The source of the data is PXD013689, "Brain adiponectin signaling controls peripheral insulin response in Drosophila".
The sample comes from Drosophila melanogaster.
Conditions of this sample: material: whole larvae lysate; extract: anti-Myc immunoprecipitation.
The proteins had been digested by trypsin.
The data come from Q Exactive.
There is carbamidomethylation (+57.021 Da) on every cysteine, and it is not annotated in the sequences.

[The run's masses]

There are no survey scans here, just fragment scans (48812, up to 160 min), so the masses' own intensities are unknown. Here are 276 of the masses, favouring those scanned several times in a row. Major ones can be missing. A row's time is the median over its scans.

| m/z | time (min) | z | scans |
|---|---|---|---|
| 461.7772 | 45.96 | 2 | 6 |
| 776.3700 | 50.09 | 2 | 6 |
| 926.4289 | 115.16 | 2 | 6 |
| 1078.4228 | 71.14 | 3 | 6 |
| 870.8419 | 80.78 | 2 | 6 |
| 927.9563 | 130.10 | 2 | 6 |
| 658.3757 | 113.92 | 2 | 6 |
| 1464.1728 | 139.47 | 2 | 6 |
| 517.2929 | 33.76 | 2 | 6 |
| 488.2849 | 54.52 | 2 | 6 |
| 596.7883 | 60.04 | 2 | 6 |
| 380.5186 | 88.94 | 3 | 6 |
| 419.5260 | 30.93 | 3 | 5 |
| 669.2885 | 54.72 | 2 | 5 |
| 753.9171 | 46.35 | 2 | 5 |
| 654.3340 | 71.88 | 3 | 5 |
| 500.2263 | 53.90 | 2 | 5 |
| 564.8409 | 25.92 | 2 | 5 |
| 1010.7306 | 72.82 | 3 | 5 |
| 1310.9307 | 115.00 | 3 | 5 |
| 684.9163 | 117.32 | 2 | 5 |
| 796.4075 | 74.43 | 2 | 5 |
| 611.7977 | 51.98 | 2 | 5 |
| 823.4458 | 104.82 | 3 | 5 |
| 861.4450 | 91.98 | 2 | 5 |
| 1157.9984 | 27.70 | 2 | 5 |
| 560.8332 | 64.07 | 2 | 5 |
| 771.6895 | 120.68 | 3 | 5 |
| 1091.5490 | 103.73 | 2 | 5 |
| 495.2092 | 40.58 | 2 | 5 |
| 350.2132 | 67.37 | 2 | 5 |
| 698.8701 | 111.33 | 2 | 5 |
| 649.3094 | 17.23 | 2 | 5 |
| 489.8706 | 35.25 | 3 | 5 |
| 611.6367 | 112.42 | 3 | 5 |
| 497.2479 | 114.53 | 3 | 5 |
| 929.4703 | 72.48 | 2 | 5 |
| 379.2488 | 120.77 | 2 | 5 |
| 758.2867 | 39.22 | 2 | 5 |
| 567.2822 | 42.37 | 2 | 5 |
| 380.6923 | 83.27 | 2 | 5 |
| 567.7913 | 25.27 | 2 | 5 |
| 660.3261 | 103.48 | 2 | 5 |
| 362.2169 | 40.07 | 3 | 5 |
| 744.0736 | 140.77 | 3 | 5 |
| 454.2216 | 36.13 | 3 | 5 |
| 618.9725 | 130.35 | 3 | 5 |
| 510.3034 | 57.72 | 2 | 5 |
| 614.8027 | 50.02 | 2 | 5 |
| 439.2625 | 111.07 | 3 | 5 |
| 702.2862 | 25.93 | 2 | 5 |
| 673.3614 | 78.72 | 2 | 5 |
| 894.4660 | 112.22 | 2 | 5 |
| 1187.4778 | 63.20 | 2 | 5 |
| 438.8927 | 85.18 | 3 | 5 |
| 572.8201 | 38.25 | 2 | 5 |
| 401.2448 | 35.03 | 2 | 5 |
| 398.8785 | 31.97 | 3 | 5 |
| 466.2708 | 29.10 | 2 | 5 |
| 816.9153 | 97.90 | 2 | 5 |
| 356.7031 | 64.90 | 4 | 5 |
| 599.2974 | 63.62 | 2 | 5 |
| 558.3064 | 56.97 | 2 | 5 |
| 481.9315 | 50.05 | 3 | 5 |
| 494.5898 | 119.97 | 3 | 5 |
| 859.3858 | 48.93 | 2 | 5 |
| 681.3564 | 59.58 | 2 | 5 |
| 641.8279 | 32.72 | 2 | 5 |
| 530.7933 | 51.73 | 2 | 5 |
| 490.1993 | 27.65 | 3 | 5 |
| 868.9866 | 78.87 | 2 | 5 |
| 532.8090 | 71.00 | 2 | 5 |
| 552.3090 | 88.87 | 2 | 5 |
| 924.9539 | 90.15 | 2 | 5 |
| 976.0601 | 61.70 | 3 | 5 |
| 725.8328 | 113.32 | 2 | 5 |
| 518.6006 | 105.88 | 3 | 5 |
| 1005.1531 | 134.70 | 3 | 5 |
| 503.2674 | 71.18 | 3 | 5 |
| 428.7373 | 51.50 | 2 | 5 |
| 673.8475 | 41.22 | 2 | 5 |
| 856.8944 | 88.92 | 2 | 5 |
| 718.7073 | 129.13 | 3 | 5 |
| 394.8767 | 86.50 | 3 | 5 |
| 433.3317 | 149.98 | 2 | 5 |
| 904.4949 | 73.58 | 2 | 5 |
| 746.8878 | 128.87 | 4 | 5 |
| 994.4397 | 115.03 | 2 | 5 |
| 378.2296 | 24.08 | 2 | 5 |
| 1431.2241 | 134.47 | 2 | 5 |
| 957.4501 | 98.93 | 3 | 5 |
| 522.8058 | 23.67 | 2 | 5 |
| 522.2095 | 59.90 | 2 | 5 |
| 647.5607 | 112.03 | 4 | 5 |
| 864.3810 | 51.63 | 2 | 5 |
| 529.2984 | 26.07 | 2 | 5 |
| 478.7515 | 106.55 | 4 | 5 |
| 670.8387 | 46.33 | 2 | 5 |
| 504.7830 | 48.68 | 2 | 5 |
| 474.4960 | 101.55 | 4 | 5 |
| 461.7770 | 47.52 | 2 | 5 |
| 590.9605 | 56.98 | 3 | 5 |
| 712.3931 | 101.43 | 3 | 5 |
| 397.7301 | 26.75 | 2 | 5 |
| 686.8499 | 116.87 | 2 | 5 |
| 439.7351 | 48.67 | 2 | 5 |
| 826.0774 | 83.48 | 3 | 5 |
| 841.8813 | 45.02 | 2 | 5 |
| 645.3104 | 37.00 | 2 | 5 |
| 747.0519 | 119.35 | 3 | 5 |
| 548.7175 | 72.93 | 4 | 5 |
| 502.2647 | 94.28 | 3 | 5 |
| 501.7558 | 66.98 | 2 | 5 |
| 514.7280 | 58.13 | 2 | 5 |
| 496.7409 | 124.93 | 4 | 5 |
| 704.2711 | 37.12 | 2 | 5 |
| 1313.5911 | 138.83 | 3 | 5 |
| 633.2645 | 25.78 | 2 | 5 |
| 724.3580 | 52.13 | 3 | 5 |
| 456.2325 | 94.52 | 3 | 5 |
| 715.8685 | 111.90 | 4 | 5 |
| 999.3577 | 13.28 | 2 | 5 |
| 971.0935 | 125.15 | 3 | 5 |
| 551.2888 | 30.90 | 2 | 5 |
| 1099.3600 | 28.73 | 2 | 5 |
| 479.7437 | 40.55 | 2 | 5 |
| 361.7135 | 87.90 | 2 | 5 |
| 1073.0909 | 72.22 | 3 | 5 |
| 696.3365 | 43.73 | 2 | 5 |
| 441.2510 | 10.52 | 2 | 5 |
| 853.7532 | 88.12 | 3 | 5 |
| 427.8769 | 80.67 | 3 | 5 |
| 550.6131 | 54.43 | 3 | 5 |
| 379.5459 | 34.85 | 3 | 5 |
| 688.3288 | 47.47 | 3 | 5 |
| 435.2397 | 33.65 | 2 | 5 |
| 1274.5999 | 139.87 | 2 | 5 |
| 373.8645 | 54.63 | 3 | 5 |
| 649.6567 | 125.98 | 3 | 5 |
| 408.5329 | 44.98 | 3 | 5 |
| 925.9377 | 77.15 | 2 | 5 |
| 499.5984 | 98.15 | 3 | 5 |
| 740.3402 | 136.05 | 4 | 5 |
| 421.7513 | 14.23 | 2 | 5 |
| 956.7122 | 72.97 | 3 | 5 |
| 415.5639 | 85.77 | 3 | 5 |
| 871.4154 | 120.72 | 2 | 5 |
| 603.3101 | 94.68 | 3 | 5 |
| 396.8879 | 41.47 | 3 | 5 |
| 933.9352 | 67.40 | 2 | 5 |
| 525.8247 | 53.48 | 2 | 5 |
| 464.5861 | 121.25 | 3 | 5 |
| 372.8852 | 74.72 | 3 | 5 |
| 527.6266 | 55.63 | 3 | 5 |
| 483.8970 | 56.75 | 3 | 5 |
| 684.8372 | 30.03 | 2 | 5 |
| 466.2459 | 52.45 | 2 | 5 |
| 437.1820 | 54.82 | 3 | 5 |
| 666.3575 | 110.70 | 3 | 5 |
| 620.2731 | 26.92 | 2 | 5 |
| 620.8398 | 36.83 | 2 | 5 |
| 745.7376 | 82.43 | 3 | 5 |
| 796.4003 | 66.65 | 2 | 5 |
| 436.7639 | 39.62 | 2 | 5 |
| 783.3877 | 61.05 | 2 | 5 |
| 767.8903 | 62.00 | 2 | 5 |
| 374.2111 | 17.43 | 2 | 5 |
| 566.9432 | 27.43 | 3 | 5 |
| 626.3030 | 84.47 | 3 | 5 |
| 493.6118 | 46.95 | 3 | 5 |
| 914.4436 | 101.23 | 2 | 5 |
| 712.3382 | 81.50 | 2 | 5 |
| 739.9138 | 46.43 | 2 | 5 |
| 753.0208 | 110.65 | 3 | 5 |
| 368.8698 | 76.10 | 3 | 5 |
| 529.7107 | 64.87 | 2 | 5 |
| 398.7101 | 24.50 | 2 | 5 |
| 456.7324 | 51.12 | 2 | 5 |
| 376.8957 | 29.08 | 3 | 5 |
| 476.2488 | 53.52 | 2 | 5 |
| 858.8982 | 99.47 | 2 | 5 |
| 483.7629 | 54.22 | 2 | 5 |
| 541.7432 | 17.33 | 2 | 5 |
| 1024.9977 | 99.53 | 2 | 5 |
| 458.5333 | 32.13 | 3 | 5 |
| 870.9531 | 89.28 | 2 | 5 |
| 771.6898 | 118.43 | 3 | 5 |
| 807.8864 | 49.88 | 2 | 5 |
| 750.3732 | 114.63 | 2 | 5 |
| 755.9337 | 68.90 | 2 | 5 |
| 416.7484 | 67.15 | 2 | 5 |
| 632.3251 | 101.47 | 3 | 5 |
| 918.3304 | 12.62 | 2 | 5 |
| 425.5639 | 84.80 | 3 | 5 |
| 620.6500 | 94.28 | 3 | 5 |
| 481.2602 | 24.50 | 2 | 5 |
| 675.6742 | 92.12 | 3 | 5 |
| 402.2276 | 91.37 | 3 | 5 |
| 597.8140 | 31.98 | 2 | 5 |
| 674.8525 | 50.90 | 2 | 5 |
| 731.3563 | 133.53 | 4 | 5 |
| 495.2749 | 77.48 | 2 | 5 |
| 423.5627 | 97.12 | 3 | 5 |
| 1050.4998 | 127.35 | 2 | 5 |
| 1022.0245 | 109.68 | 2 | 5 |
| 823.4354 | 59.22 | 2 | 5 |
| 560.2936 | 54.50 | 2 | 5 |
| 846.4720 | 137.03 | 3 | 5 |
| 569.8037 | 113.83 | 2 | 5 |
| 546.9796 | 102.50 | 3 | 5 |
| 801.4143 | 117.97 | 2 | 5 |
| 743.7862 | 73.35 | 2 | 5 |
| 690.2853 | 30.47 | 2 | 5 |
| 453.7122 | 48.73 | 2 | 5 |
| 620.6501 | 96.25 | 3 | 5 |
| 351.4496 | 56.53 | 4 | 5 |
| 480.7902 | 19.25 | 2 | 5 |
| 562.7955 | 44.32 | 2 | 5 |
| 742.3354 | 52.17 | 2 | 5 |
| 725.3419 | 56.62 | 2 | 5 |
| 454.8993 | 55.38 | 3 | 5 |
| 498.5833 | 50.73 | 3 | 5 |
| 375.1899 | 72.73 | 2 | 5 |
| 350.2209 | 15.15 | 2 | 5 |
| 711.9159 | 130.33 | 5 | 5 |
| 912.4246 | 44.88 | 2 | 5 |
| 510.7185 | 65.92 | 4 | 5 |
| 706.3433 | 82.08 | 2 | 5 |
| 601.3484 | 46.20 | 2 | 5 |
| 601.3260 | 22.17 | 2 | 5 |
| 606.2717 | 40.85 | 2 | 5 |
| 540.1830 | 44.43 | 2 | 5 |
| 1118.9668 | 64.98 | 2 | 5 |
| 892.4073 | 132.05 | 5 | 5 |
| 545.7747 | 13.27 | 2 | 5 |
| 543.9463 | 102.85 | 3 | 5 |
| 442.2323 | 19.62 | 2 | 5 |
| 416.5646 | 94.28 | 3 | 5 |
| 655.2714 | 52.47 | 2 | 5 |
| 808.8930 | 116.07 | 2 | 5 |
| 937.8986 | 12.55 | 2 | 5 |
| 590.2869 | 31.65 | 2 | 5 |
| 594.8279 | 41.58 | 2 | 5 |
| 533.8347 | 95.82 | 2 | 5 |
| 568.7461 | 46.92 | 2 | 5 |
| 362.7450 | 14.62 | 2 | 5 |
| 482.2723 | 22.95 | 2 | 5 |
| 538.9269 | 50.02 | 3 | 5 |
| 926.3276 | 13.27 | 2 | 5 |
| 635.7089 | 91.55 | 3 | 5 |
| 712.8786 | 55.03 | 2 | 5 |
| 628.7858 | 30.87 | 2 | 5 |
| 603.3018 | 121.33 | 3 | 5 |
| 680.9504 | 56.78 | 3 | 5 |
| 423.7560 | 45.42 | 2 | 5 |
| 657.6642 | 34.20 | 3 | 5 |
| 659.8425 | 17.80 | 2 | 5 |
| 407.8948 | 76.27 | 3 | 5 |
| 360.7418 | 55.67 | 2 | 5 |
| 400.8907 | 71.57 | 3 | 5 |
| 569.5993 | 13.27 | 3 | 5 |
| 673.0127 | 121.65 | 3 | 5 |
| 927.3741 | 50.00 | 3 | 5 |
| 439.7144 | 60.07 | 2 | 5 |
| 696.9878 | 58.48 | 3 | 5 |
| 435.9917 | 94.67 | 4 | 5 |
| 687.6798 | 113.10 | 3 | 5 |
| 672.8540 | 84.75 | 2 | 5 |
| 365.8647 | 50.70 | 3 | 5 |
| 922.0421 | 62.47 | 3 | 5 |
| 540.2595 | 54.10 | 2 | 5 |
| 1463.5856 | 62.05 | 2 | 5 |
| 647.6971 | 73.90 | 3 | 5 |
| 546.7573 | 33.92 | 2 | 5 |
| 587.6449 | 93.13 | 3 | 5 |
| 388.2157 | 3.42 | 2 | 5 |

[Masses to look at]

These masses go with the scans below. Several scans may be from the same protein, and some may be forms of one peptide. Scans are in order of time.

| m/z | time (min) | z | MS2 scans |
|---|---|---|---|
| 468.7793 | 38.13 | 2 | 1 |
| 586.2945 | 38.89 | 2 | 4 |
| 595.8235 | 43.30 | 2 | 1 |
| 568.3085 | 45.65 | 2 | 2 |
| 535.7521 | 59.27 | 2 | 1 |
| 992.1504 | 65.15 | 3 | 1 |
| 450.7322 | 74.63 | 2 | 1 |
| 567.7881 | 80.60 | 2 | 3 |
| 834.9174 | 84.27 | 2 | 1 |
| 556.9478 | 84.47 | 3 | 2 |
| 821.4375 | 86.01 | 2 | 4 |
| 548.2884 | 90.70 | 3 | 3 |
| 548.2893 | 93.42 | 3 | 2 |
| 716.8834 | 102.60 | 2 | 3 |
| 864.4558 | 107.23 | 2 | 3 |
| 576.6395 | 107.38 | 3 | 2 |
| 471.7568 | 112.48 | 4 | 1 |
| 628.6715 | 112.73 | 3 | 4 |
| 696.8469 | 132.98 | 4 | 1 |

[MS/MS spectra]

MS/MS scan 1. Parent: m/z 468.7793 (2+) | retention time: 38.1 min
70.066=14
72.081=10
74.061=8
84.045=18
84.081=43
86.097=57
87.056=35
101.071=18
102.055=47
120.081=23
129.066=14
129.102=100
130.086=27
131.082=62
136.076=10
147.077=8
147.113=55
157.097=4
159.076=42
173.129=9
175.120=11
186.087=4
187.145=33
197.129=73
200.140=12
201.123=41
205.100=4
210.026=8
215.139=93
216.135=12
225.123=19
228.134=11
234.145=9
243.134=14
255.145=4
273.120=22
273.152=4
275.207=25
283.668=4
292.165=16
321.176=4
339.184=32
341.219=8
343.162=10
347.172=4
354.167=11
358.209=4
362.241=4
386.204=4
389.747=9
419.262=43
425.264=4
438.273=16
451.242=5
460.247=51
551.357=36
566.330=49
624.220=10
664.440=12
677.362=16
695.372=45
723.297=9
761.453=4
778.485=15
Fragment assignments:
84.081	imm(K-17)
86.097	imm(L/I)
87.056	imm(N)
129.102	y1-18
130.086	y1-17
131.082	a2
136.076	imm(Y)
147.113	y1
159.076	b2
273.120	b3
275.207	y2
341.219	int NIL
358.209	a4
386.204	b4
389.747	y6^2+
425.264	y7^2+
438.273	y3
551.357	y4
664.440	y5
761.453	y6-17
778.485	y6
First choice: SANILYKK
ID confidence: 0.99
Lower-ranked matches: none in contention
Probably co-isolated: EIEFGSKK (2+), giving b2 243.134, y3 362.241, y4 419.262, y5 566.330, y6 695.372

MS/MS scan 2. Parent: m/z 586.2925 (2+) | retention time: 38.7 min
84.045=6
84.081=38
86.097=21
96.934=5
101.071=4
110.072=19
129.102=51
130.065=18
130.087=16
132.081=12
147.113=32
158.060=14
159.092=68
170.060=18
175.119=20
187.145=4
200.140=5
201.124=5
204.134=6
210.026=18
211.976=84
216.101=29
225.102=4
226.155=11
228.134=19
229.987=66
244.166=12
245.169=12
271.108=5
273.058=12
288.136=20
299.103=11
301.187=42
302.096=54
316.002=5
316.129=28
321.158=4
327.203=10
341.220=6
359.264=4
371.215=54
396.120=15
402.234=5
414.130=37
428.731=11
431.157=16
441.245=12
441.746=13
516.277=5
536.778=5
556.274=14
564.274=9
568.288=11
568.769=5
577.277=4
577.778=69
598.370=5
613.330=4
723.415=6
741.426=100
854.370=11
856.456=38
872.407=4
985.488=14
Fragment assignments:
84.045	imm(E-18)
84.081	imm(K-17)
129.102	y1-18
130.087	y1-17
147.113	y1
159.092	imm(W)
204.134	y2
226.155	int PK
288.136	a2
301.187	y3
316.129	b2
371.215	y7^2+
402.234	y4
428.731	y8^2+
431.157	b3
441.245	int PKNT
516.277	y5
577.778	prec-17^2+
723.415	y7-18
741.426	y7
854.370	b7-17
856.456	y8
985.488	y9
First choice: WEDPKNTPGK
ID confidence: 0.99
Lower-ranked matches: none in contention

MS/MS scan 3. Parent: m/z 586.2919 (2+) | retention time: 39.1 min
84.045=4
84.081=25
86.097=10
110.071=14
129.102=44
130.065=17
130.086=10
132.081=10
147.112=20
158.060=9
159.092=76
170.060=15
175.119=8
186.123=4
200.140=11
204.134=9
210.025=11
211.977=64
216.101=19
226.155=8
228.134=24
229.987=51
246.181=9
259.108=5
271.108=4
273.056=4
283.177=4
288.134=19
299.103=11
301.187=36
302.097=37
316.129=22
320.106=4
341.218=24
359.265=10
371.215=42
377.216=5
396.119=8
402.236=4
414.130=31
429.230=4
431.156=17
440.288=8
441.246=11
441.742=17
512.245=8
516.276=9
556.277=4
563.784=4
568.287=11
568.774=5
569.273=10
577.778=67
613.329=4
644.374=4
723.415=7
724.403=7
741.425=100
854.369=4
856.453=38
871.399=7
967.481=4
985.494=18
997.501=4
The same precursor as scan 2 and at about the same time. Recurring here: that scan's y2, y3, y4, y5, y7, y7^2+, y8 and y9.
Fragment assignments:
84.045	imm(E-18)
84.081	imm(K-17)
129.102	y1-18
130.086	y1-17
147.112	y1
159.092	imm(W)
186.123	y2-18
204.134	y2
226.155	int PK
283.177	y3-18
288.134	a2
301.187	y3
316.129	b2
371.215	y7^2+
402.236	y4
431.156	b3
441.246	int PKNT
516.276	y5
577.778	prec-17^2+
644.374	y6
723.415	y7-18
724.403	y7-17
741.425	y7
854.369	b7-17
856.453	y8
871.399	b7
967.481	y9-18
985.494	y9
First choice: WEDPKNTPGK
ID confidence: 0.99
Lower-ranked matches: none in contention

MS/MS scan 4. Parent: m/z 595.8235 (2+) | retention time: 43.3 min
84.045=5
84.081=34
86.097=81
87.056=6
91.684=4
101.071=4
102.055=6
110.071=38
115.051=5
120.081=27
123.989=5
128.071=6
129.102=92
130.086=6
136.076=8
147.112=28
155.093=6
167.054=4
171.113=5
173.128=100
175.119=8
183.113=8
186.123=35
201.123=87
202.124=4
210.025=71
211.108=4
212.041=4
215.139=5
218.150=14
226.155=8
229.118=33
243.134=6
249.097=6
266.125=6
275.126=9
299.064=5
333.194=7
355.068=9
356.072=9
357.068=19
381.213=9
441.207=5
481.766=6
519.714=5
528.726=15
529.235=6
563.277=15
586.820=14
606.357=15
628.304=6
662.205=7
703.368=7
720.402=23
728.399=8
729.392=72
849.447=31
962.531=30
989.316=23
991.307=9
Fragment assignments:
84.045	imm(E-18)
84.081	imm(K-17)
86.097	imm(L/I)
87.056	imm(N)
102.055	a1
129.102	y1-18
130.086	y1-17
136.076	imm(Y)
147.112	y1
201.123	a2
211.108	b2-18
218.150	y2
229.118	b2
381.213	y3
481.766	y8^2+
586.820	prec-18^2+
606.357	y5
703.368	y6-17
720.402	y6
849.447	y7
962.531	y8
First choice: EVIENPKYAK
ID confidence: 0.99
Lower-ranked matches: none in contention

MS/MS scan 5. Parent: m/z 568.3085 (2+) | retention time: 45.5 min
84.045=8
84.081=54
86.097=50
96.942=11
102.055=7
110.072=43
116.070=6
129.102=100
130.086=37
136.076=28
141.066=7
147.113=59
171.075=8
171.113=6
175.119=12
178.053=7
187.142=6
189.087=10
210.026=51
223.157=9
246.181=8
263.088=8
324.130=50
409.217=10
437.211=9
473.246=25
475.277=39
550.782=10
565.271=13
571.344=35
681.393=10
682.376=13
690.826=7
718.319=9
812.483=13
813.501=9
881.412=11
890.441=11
Fragment assignments:
84.045	imm(E-18)
84.081	imm(K-17)
86.097	imm(L/I)
102.055	imm(E)
110.072	imm(H)
129.102	y1-18
130.086	y1-17
147.113	y1
246.181	y2
324.130	b3
409.217	a4
437.211	b4
475.277	y8^2+
565.271	b5
571.344	y5
681.393	y6-18
682.376	y6-17
812.483	y7
890.441	b8
First choice: GEHIQPEVVK
ID confidence: 0.99
Lower-ranked matches: none in contention

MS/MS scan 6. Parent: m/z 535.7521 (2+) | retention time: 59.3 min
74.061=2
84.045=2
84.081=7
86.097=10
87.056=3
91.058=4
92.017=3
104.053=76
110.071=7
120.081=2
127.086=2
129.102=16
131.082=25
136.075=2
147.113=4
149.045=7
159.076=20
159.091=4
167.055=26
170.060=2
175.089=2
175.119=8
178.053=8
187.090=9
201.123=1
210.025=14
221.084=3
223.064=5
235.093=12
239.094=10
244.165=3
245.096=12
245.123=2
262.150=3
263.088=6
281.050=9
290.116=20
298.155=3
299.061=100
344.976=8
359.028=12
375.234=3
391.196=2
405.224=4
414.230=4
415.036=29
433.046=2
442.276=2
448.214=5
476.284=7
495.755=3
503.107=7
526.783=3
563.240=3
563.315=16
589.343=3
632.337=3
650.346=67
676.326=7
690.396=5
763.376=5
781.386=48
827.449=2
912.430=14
Fragment assignments:
74.061	imm(T)
86.097	imm(L/I)
104.053	imm(M)
131.082	a2
159.076	b2
175.119	y1
201.123	int LS
235.093	int MM-28
245.123	y2-17
262.150	y2
263.088	int MM
290.116	b3
375.234	y3
391.196	y7^2+
476.284	y4
563.315	y5
632.337	y6-18
650.346	y6
763.376	y7-18
781.386	y7
912.430	y8
First choice: SAMMSSTLSR
ID confidence: 0.99
Lower-ranked matches: none in contention

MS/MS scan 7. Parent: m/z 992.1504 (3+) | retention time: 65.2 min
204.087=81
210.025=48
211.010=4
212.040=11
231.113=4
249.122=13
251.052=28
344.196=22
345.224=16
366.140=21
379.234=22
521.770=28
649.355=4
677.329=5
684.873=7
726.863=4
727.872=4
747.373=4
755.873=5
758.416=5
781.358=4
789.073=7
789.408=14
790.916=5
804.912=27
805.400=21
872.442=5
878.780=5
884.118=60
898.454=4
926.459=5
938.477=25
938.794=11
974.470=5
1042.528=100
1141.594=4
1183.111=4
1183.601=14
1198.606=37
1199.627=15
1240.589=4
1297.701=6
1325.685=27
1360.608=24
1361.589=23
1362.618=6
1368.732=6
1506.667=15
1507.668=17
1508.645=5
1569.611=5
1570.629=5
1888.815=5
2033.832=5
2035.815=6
Fragment assignments: none
First choice: no reliable match

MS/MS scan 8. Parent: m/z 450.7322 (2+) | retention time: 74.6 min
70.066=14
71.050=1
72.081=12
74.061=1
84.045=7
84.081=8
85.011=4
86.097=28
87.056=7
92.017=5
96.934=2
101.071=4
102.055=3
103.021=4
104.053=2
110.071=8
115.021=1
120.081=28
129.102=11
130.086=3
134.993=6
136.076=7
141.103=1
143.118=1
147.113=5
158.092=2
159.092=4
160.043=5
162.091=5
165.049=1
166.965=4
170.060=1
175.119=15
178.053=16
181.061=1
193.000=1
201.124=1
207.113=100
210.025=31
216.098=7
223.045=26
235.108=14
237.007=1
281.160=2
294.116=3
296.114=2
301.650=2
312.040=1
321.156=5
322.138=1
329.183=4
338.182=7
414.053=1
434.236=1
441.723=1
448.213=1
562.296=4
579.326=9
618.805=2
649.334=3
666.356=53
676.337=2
Fragment assignments:
84.045	imm(Q-17)
86.097	imm(L/I)
101.071	imm(Q)
120.081	imm(F)
136.076	imm(Y)
158.092	y1-17
175.119	y1
207.113	a2
216.098	int SQ
235.108	b2
321.156	y2-17
322.138	b3
329.183	int SQL
338.182	y2
434.236	y3-17
441.723	prec-18^2+
562.296	y4-17
579.326	y4
649.334	y5-17
666.356	y5
First choice: SFSQLYR
ID confidence: 0.85
Lower-ranked matches: none in contention

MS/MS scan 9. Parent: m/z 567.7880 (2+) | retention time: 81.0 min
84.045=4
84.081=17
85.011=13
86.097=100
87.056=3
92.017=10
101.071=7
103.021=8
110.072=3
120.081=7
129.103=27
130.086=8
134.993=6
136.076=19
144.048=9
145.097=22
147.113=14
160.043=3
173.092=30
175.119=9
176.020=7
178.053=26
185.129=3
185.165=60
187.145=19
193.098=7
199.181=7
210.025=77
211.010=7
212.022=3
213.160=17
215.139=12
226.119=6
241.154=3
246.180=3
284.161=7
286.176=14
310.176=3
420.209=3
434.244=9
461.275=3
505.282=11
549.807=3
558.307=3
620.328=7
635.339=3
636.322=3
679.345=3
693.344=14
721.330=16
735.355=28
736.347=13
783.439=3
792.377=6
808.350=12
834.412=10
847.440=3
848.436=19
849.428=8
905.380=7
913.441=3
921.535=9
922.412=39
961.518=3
Fragment assignments:
84.081	imm(K-17)
86.097	imm(L/I)
87.056	imm(N)
129.103	y1-18
130.086	y1-17
147.113	y1
185.165	a2
213.160	b2
246.180	y2
310.176	b3-17
434.244	y4
505.282	y5
636.322	y6
693.344	y7
905.380	y9-17
922.412	y9
First choice: VLNDGMAGMVK
ID confidence: 0.99
Lower-ranked matches: none in contention
Probably co-isolated: TALLDSLSGEK (2+), giving b2 173.092, b3 286.176, y4 420.209, y6 620.328, y7 735.355, y8 848.436, y9 961.518

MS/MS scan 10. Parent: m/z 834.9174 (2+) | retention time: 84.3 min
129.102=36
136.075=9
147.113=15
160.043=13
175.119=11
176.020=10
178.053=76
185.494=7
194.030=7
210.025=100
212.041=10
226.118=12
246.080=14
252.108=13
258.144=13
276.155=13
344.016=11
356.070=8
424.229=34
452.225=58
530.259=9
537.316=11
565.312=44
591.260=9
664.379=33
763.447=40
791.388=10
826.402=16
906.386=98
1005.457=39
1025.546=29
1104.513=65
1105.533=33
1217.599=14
Fragment assignments:
129.102	y1-18
147.113	y1
252.108	int NH
258.144	y2-18
276.155	y2
424.229	a4
452.225	b4
537.316	a5
565.312	b5
591.260	y5
664.379	b6
763.447	b7
826.402	prec-17^2+
906.386	y8
1005.457	y9
1104.513	y10
1217.599	y11
First choice: SINHIVVPMSAEDEK
ID confidence: 0.99
Lower-ranked matches: none in contention

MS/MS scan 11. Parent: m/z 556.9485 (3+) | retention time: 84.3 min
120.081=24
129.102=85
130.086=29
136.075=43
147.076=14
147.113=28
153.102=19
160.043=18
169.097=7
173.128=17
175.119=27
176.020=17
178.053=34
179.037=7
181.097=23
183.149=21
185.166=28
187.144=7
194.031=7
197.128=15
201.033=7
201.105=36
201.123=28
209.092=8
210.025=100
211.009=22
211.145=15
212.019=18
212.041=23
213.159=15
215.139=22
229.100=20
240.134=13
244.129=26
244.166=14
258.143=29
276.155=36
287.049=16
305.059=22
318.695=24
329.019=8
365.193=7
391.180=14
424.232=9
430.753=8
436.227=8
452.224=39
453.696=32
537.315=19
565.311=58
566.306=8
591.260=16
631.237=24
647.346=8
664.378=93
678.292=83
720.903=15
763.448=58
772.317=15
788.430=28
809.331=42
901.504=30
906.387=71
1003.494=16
The same neutral mass as scan 10, at another charge and at about the same time. Shared peaks include scan 10's b4, b5, b6, b7, y1, y2, y5 and y8.
Fragment assignments:
129.102	y1-18
130.086	y1-17
147.113	y1
173.128	a2
185.166	int IV-28
197.128	int VP
201.105	int PM-28
201.123	b2
213.159	int IV
229.100	int PM
258.143	y2-18
276.155	y2
365.193	int INH
391.180	y3
424.232	a4
430.753	b8^2+
452.224	b4
453.696	y8^2+
537.315	a5
565.311	b5
566.306	b11-18^2+
591.260	y5
631.237	int PMSAED
647.346	b6-17
664.378	b6
678.292	y6
763.448	b7
809.331	y7
906.387	y8
First choice: SINHIVVPMSAEDEK
ID confidence: 0.99
Lower-ranked matches: none in contention

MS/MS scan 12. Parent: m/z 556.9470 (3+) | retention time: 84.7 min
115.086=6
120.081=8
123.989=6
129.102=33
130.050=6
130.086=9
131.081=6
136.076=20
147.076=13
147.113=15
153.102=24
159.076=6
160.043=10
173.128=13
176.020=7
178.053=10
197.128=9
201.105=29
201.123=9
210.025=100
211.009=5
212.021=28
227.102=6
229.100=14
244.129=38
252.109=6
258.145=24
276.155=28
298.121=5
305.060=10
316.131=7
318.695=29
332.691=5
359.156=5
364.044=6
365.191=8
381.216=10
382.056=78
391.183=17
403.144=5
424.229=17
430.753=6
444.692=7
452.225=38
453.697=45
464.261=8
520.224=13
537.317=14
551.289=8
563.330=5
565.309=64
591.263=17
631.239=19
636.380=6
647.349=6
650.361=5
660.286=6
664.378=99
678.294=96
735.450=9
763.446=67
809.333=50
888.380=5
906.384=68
Same neutral mass as scan 10, at another charge and at about the same time. Shared peaks include that scan's b4, b5, b6, b7, y1, y2, y5 and y8.
Fragment assignments:
129.102	y1-18
130.086	y1-17
131.081	int SA-28
147.113	y1
159.076	int SA
173.128	a2
197.128	int VP
201.105	int PM-28
201.123	b2
229.100	int PM
252.109	int NH
258.145	y2-18
276.155	y2
298.121	int PMS-18
316.131	int PMS
332.691	b6^2+
365.191	int INH
391.183	y3
403.144	int SAED
424.229	a4
430.753	b8^2+
444.692	y8-18^2+
452.225	b4
453.697	y8^2+
464.261	int NHIV
520.224	y4
537.317	a5
565.309	b5
591.263	y5
631.239	int PMSAED
636.380	a6
647.349	b6-17
660.286	y6-18
664.378	b6
678.294	y6
735.450	a7
763.446	b7
809.333	y7
888.380	y8-18
906.384	y8
First choice: SINHIVVPMSAEDEK
ID confidence: 0.99
Lower-ranked matches: none in contention

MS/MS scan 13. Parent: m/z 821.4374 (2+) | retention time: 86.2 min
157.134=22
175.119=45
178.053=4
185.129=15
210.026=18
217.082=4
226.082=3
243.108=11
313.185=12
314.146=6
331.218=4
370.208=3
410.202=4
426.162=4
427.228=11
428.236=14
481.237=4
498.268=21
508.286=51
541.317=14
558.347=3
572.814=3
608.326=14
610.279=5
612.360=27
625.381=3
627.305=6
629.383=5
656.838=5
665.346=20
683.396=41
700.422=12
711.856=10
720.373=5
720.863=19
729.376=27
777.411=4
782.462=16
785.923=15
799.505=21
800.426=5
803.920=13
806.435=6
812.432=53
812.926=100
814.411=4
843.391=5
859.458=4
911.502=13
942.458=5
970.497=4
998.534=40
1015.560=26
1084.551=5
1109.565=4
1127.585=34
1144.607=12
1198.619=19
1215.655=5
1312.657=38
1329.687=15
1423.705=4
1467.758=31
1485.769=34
Fragment assignments:
157.134	a2
175.119	y1
185.129	b2
217.082	int ES
243.108	int QN
313.185	b3
314.146	int QNA
331.218	y2
370.208	int AALN
410.202	b4-17
427.228	b4
428.236	y3-17
481.237	b5-17
498.268	b5
508.286	y9^2+
541.317	y4-17
558.347	y4
572.814	y10^2+
608.326	y11^2+
610.279	b6-17
612.360	y5-17
627.305	b6
629.383	y5
656.838	y12-17^2+
665.346	y12^2+
683.396	y6-17
700.422	y6
720.373	y13-18^2+
720.863	y13-17^2+
729.376	y13^2+
777.411	y14-17^2+
782.462	y7-17
785.923	y14^2+
812.432	prec-18^2+
812.926	prec-17^2+
843.391	b8
911.502	y8-17
942.458	b9
998.534	y9-17
1015.560	y9
1127.585	y10-17
1144.607	y10
1198.619	y11-17
1215.655	y11
1312.657	y12-17
1329.687	y12
1467.758	b14
First choice: ALQNAESEVAALNRR
ID confidence: 0.99
Lower-ranked matches: none in contention

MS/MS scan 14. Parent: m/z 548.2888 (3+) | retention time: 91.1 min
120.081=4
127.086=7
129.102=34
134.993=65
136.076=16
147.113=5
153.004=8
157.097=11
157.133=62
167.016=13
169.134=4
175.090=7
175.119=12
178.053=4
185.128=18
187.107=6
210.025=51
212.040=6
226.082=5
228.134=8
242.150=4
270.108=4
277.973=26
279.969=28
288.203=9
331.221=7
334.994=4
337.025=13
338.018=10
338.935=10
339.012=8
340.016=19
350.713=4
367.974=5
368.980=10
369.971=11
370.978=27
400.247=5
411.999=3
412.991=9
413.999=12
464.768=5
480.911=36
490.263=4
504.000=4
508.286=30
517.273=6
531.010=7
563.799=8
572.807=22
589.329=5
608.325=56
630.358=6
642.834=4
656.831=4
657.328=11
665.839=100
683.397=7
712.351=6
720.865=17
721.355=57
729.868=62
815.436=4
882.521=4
Against scan 13, the neutral mass is about 0.98 Da heavier. The peaks in common include scan 13's b2, y1, y2, y9^2+, y10^2+ and y11^2+. Moved by the same mass, divided by the ion's charge: scan 13's y12^2+ to 665.839, y13^2+ to 729.868.
Fragment assignments:
157.133	a2
175.119	y1
185.128	b2
228.134	int LN
242.150	int LQ
331.221	y2
350.713	y6^2+
400.247	y7^2+
464.768	y8^2+
508.286	y9^2+
563.799	y10-18^2+
572.807	y10^2+
608.325	y11^2+
656.831	y12-18^2+
657.328	y12-17^2+
665.839	y12^2+
683.397	y6-17
720.865	y13-18^2+
721.355	y13-17^2+
729.868	y13^2+
First choice: ALQN[Deamidated]AESEVAALNRR
ID confidence: 0.99
Lower-ranked matches: none in contention

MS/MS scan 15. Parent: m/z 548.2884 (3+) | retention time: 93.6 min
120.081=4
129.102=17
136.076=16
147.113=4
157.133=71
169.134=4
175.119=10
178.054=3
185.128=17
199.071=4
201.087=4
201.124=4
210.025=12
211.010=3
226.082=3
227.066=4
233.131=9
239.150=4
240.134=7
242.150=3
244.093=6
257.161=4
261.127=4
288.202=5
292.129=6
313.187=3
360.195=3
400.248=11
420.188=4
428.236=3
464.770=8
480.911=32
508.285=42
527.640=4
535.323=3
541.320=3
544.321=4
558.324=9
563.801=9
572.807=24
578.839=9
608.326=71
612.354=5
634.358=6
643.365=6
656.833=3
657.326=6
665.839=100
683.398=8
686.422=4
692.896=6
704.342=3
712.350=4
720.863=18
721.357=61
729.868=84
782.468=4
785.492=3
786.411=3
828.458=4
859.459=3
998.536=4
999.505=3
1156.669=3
Same precursor as scan 14, but 2 min later. Shared peaks include that scan's y1, y7^2+, y8^2+, y9^2+, y10^2+, y11^2+, y12^2+ and y13^2+.
Fragment assignments:
157.133	a2
175.119	y1
185.128	b2
201.087	int AE
242.150	int LQ
244.093	int QN[Deamidated]
313.187	b3
400.248	y7^2+
428.236	y3-17
464.770	y8^2+
508.285	y9^2+
541.320	y4-17
563.801	y10-18^2+
572.807	y10^2+
608.326	y11^2+
612.354	y5-17
656.833	y12-18^2+
657.326	y12-17^2+
665.839	y12^2+
683.398	y6-17
720.863	y13-18^2+
721.357	y13-17^2+
729.868	y13^2+
782.468	y7-17
786.411	y14^2+
998.536	y9-17
First choice: ALQN[Deamidated]AESEVAALNRR
ID confidence: 0.99
Lower-ranked matches: none in contention

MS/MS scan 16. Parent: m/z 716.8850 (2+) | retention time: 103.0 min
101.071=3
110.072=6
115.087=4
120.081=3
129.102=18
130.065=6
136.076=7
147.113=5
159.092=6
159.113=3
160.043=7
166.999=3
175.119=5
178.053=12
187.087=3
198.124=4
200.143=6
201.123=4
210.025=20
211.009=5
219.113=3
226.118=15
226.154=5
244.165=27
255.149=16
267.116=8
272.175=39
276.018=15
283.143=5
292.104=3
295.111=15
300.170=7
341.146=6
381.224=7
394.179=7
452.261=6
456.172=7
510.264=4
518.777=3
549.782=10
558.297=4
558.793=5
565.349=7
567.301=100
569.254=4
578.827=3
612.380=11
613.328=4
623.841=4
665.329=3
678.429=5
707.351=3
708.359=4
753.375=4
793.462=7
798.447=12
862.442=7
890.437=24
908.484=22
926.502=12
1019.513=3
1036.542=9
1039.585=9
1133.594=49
Fragment assignments:
101.071	imm(Q)
110.072	imm(H)
129.102	y1-18
147.113	y1
159.092	imm(W)
198.124	int PQ-28
226.118	int PQ
226.154	y2-18
244.165	y2
272.175	a2
300.170	b2
341.146	int PQD
381.224	y3
452.261	y4
456.172	int PQDD
510.264	y9-17^2+
518.777	y9^2+
558.297	y10-18^2+
558.793	y10-17^2+
565.349	y5
567.301	y10^2+
569.254	int PQDDI
623.841	y11^2+
678.429	y6
793.462	y7
908.484	y8
1019.513	y9-17
1036.542	y9
1133.594	y10
First choice: WLPQDDILAHPK
ID confidence: 0.99
Lower-ranked matches: none in contention

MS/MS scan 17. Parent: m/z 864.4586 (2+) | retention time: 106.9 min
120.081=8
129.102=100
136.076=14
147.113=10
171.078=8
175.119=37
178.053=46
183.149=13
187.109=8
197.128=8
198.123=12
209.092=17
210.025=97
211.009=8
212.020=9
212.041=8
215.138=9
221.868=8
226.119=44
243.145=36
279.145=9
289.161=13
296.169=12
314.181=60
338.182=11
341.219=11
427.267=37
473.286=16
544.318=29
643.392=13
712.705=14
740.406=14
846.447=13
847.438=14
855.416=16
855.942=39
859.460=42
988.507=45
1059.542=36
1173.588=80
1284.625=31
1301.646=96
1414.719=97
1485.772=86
Fragment assignments:
175.119	y1
226.119	b2-17
243.145	b2
289.161	y2
296.169	b3-18
314.181	b3
427.267	b4
473.286	y4
544.318	y5
643.392	y6
740.406	b7
855.942	prec-17^2+
859.460	y8
988.507	y9
1059.542	y10
1173.588	y11
1284.625	y12-17
1301.646	y12
1414.719	y13
1485.772	y14
First choice: NKALQNAESEVAALNR
ID confidence: 0.99
Lower-ranked matches: none in contention

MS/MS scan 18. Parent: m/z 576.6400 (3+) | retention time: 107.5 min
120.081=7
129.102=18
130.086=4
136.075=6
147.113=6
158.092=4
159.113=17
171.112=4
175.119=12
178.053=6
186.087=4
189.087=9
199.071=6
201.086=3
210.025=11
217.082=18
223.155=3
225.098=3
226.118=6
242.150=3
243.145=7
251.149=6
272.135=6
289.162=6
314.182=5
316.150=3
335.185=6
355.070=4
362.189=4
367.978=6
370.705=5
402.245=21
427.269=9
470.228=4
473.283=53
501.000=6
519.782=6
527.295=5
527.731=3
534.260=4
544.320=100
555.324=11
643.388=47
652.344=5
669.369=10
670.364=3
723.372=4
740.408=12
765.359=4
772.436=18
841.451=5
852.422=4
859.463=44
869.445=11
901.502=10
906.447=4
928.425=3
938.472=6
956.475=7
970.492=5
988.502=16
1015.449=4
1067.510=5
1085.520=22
The same neutral mass as scan 17, in a different charge state. Recurring here: scan 17's b7, y1, y2, y4, y5, y6, y8 and y9.
Fragment assignments:
158.092	y1-17
171.112	int VA
175.119	y1
186.087	int NA
189.087	int ES-28
199.071	int ES-18
201.086	int AE
217.082	int ES
226.118	b2-17
242.150	int LQ
243.145	b2
272.135	y2-17
289.162	y2
314.182	b3
316.150	int SEV
335.185	b6^2+
362.189	b7-17^2+
370.705	b7^2+
402.245	y3
427.269	b4
470.228	b9-17^2+
473.283	y4
527.295	y5-17
534.260	b10-18^2+
544.320	y5
555.324	b5
643.388	y6
652.344	b6-17
669.369	b6
723.372	b7-17
740.408	b7
772.436	y7
841.451	y8-18
852.422	b8-17
859.463	y8
869.445	b8
938.472	b9-18
956.475	b9
970.492	y9-18
988.502	y9
1067.510	b10-18
1085.520	b10
First choice: NKALQNAESEVAALNR
ID confidence: 0.95
Lower-ranked matches: none in contention

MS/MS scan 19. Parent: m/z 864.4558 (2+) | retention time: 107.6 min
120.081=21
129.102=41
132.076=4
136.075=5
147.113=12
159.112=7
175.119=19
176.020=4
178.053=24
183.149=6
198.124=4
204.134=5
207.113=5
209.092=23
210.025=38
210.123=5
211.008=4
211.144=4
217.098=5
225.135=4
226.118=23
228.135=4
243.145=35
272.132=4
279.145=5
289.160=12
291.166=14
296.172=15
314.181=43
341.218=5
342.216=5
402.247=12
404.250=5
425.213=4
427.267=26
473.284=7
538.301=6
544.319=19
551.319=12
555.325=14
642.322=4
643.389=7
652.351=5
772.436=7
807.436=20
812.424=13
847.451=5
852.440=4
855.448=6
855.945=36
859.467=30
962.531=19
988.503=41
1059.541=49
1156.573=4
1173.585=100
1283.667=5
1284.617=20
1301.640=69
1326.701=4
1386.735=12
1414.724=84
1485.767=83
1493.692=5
The same neutral mass as scan 18, at another charge and at about the same time. Recurring here: scan 18's y2, y3, y4, y5, y6, y7, y8 and y9.
Fragment assignments:
175.119	y1
225.135	b2-18
226.118	b2-17
228.135	int LN
243.145	b2
272.132	y2-17
289.160	y2
296.172	b3-18
314.181	b3
402.247	y3
427.267	b4
473.284	y4
538.301	b5-17
544.319	y5
555.325	b5
642.322	y12-18^2+
643.389	y6
652.351	b6-17
772.436	y7
807.436	y15^2+
855.448	prec-18^2+
855.945	prec-17^2+
859.467	y8
988.503	y9
1059.541	y10
1156.573	y11-17
1173.585	y11
1284.617	y12-17
1301.640	y12
1414.724	y13
1485.767	y14
First choice: NKALQNAESEVAALNR
ID confidence: 0.99
Lower-ranked matches: none in contention
Probably co-isolated: FSADDDNPNSIFISGK (2+), giving y1 147.113, y2 204.134, y3 291.166, y4 404.250, y5 551.319, y9 962.531

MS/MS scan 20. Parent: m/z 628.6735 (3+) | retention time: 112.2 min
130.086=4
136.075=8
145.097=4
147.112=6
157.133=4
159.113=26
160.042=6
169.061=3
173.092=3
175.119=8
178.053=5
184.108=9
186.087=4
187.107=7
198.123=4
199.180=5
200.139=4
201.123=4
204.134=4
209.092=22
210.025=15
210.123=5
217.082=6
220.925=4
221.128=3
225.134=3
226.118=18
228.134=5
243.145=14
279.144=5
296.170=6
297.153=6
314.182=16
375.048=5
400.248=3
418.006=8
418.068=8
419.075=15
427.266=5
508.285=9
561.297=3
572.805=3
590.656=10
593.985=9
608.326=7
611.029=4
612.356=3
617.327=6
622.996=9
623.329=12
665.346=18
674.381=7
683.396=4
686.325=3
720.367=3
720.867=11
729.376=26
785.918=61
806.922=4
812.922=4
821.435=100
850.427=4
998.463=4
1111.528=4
Compared with scan 17, this peptide measures about 156.10 Da heavier. The peaks in common include that scan's b2, b3, b4 and y1.
Fragment assignments:
175.119	y1
186.087	int NA
200.139	int KA
217.082	int ES
225.134	b2-18
226.118	b2-17
228.134	int LN
243.145	b2
296.170	b3-18
297.153	b3-17
314.182	b3
400.248	y7^2+
427.266	b4
508.285	y9^2+
572.805	y10^2+
590.656	y16^3+
608.326	y11^2+
612.356	y5-17
622.996	prec-17^3+
623.329	prec-17^3+ 13C
665.346	y12^2+
683.396	y6-17
720.867	y13-17^2+
729.376	y13^2+
785.918	y14^2+
812.922	y15-17^2+
821.435	y15^2+
First choice: NKALQNAESEVAALNRR
ID confidence: 0.99
Lower-ranked matches: none in contention

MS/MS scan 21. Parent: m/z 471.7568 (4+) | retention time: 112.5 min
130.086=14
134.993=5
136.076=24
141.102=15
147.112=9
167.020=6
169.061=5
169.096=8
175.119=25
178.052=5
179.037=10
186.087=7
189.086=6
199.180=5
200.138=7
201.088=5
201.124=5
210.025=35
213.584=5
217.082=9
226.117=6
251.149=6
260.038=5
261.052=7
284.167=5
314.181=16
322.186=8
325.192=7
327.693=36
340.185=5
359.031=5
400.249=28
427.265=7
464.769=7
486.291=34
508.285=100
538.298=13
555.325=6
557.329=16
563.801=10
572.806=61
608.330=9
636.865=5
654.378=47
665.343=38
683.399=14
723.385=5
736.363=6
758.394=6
The same neutral mass as scan 20, in a different charge state and at about the same time. The peaks in common include that scan's b3, b4, y1, y7^2+, y9^2+, y10^2+, y11^2+ and y12^2+.
Fragment assignments:
175.119	y1
186.087	int NA
189.086	int ES-28
200.138	int KA
201.088	int AE
217.082	int ES
226.117	b2-17
314.181	b3
400.249	y7^2+
427.265	b4
464.769	y8^2+
508.285	y9^2+
538.298	b5-17
555.325	b5
563.801	y10-18^2+
572.806	y10^2+
608.330	y11^2+
665.343	y12^2+
683.399	y6-17
723.385	b7-17
First choice: NKALQNAESEVAALNRR
ID confidence: 0.99
Lower-ranked matches: none in contention

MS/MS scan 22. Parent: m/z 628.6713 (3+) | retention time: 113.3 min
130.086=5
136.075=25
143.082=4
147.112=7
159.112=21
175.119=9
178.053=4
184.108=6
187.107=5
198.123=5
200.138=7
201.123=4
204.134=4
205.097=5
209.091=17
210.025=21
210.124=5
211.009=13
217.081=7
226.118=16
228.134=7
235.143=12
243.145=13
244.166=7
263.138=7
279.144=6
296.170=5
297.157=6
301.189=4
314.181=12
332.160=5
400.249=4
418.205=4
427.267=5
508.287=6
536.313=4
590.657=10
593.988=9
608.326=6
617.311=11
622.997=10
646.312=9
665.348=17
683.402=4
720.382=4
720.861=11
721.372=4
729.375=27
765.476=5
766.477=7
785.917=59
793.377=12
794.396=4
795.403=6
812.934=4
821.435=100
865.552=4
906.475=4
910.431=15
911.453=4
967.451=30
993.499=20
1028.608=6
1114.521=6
The same neutral mass as scan 21, at another charge. Shared peaks include that scan's b3, b4, y1, y7^2+, y9^2+, y11^2+ and y12^2+.
Fragment assignments:
143.082	int AA
175.119	y1
200.138	int KA
217.081	int ES
226.118	b2-17
228.134	int LN
243.145	b2
296.170	b3-18
297.157	b3-17
314.181	b3
400.249	y7^2+
427.267	b4
508.287	y9^2+
590.657	y16^3+
608.326	y11^2+
622.997	prec-17^3+
665.348	y12^2+
683.402	y6-17
720.382	b14^2+
720.861	y13-17^2+
729.375	y13^2+
785.917	y14^2+
812.934	y15-17^2+
821.435	y15^2+
First choice: NKALQNAESEVAALNRR
ID confidence: 0.99
Lower-ranked matches: none in contention

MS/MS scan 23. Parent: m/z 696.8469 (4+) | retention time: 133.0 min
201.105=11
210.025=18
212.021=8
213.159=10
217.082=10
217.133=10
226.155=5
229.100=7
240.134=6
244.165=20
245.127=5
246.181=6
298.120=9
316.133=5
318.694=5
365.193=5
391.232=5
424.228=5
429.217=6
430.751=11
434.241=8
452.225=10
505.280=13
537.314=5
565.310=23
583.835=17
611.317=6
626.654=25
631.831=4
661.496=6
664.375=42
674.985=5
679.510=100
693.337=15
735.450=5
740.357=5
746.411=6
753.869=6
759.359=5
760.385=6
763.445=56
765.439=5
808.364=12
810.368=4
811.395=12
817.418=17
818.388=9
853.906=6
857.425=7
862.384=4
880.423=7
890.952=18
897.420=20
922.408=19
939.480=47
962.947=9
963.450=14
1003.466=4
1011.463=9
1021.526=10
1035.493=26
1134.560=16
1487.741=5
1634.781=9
Compared with scan 11, the neutral mass is about 1115.53 Da heavier. Recurring here: that scan's b4, b5, b6, b7 and b8^2+. Moved by the same mass, divided by the ion's charge: that scan's y8^2+ to 1011.463 (y19^2+ here).
Fragment assignments:
246.181	y2
298.120	int PMS-18
316.133	int PMS
365.193	int INH
424.228	a4
430.751	b8^2+
434.241	y4
452.225	b4
505.280	y5
537.314	a5
565.310	b5
631.831	y12^2+
664.375	b6
693.337	y7
735.450	a7
746.411	b7-17
753.869	y14^2+
763.445	b7
808.364	y8
818.388	y15^2+
853.906	y16^2+
897.420	y17^2+
922.408	y9
962.947	y18^2+
963.450	y18^2+ 13C
1011.463	y19^2+
1035.493	y10
1134.560	y11
First choice: SINHIVVPMSAEDEKVLNDGMAGMVK
ID confidence: 0.99
Lower-ranked matches: none in contention

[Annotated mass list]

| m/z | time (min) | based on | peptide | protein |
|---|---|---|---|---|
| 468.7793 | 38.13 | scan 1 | SANILYKK | Ugt37D1 |
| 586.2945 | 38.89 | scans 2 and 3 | WEDPKNTPGK | Ugt37D1 |
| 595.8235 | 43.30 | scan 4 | EVIENPKYAK | Ugt37D1 |
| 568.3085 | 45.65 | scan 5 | GEHIQPEVVK | Ugt37D1 |
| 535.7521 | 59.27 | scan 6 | SAMMSSTLSR | ND-20 |
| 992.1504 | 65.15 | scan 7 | unknown | - |
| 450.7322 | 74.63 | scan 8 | SFSQLYR | Ugt37D1 |
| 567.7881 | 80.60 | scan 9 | VLNDGMAGMVK | Ugt37D1 |
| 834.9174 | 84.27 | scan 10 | SINHIVVPMSAEDEK | Ugt37D1 |
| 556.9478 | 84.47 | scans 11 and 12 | SINHIVVPMSAEDEK | Ugt37D1 |
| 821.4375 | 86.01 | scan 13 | ALQNAESEVAALNRR | Tm1 |
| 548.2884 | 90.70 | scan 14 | ALQN[Deamidated]AESEVAALNRR | Tm1 |
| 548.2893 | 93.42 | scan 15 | ALQN[Deamidated]AESEVAALNRR | Tm1 |
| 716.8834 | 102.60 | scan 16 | WLPQDDILAHPK | Ugt37D1 |
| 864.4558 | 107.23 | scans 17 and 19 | NKALQNAESEVAALNR | Tm1 |
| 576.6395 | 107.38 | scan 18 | NKALQNAESEVAALNR | Tm1 |
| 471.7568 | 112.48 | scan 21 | NKALQNAESEVAALNRR | Tm1 |
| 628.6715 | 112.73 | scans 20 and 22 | NKALQNAESEVAALNRR | Tm1 |
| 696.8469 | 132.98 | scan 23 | SINHIVVPMSAEDEKVLNDGMAGMVK | Ugt37D1 |

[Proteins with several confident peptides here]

- Scans 1, 2, 3, 4, 5, 8, 9, 10, 11, 12, 16 and 23: 9 peptides of RE03785p (Ugt37D1, Q8SZD9). These scans cover residues 78-103, 320-329, 346-375, 439-448 and 452-458 of its 543 residues.
- Scans 13, 14, 15, 17, 18, 19, 20, 21 and 22: 3 peptides of Tropomyosin-1, isoforms 33/34 (Tm1, P49455). These scans cover residues 75-91 of its 518 residues.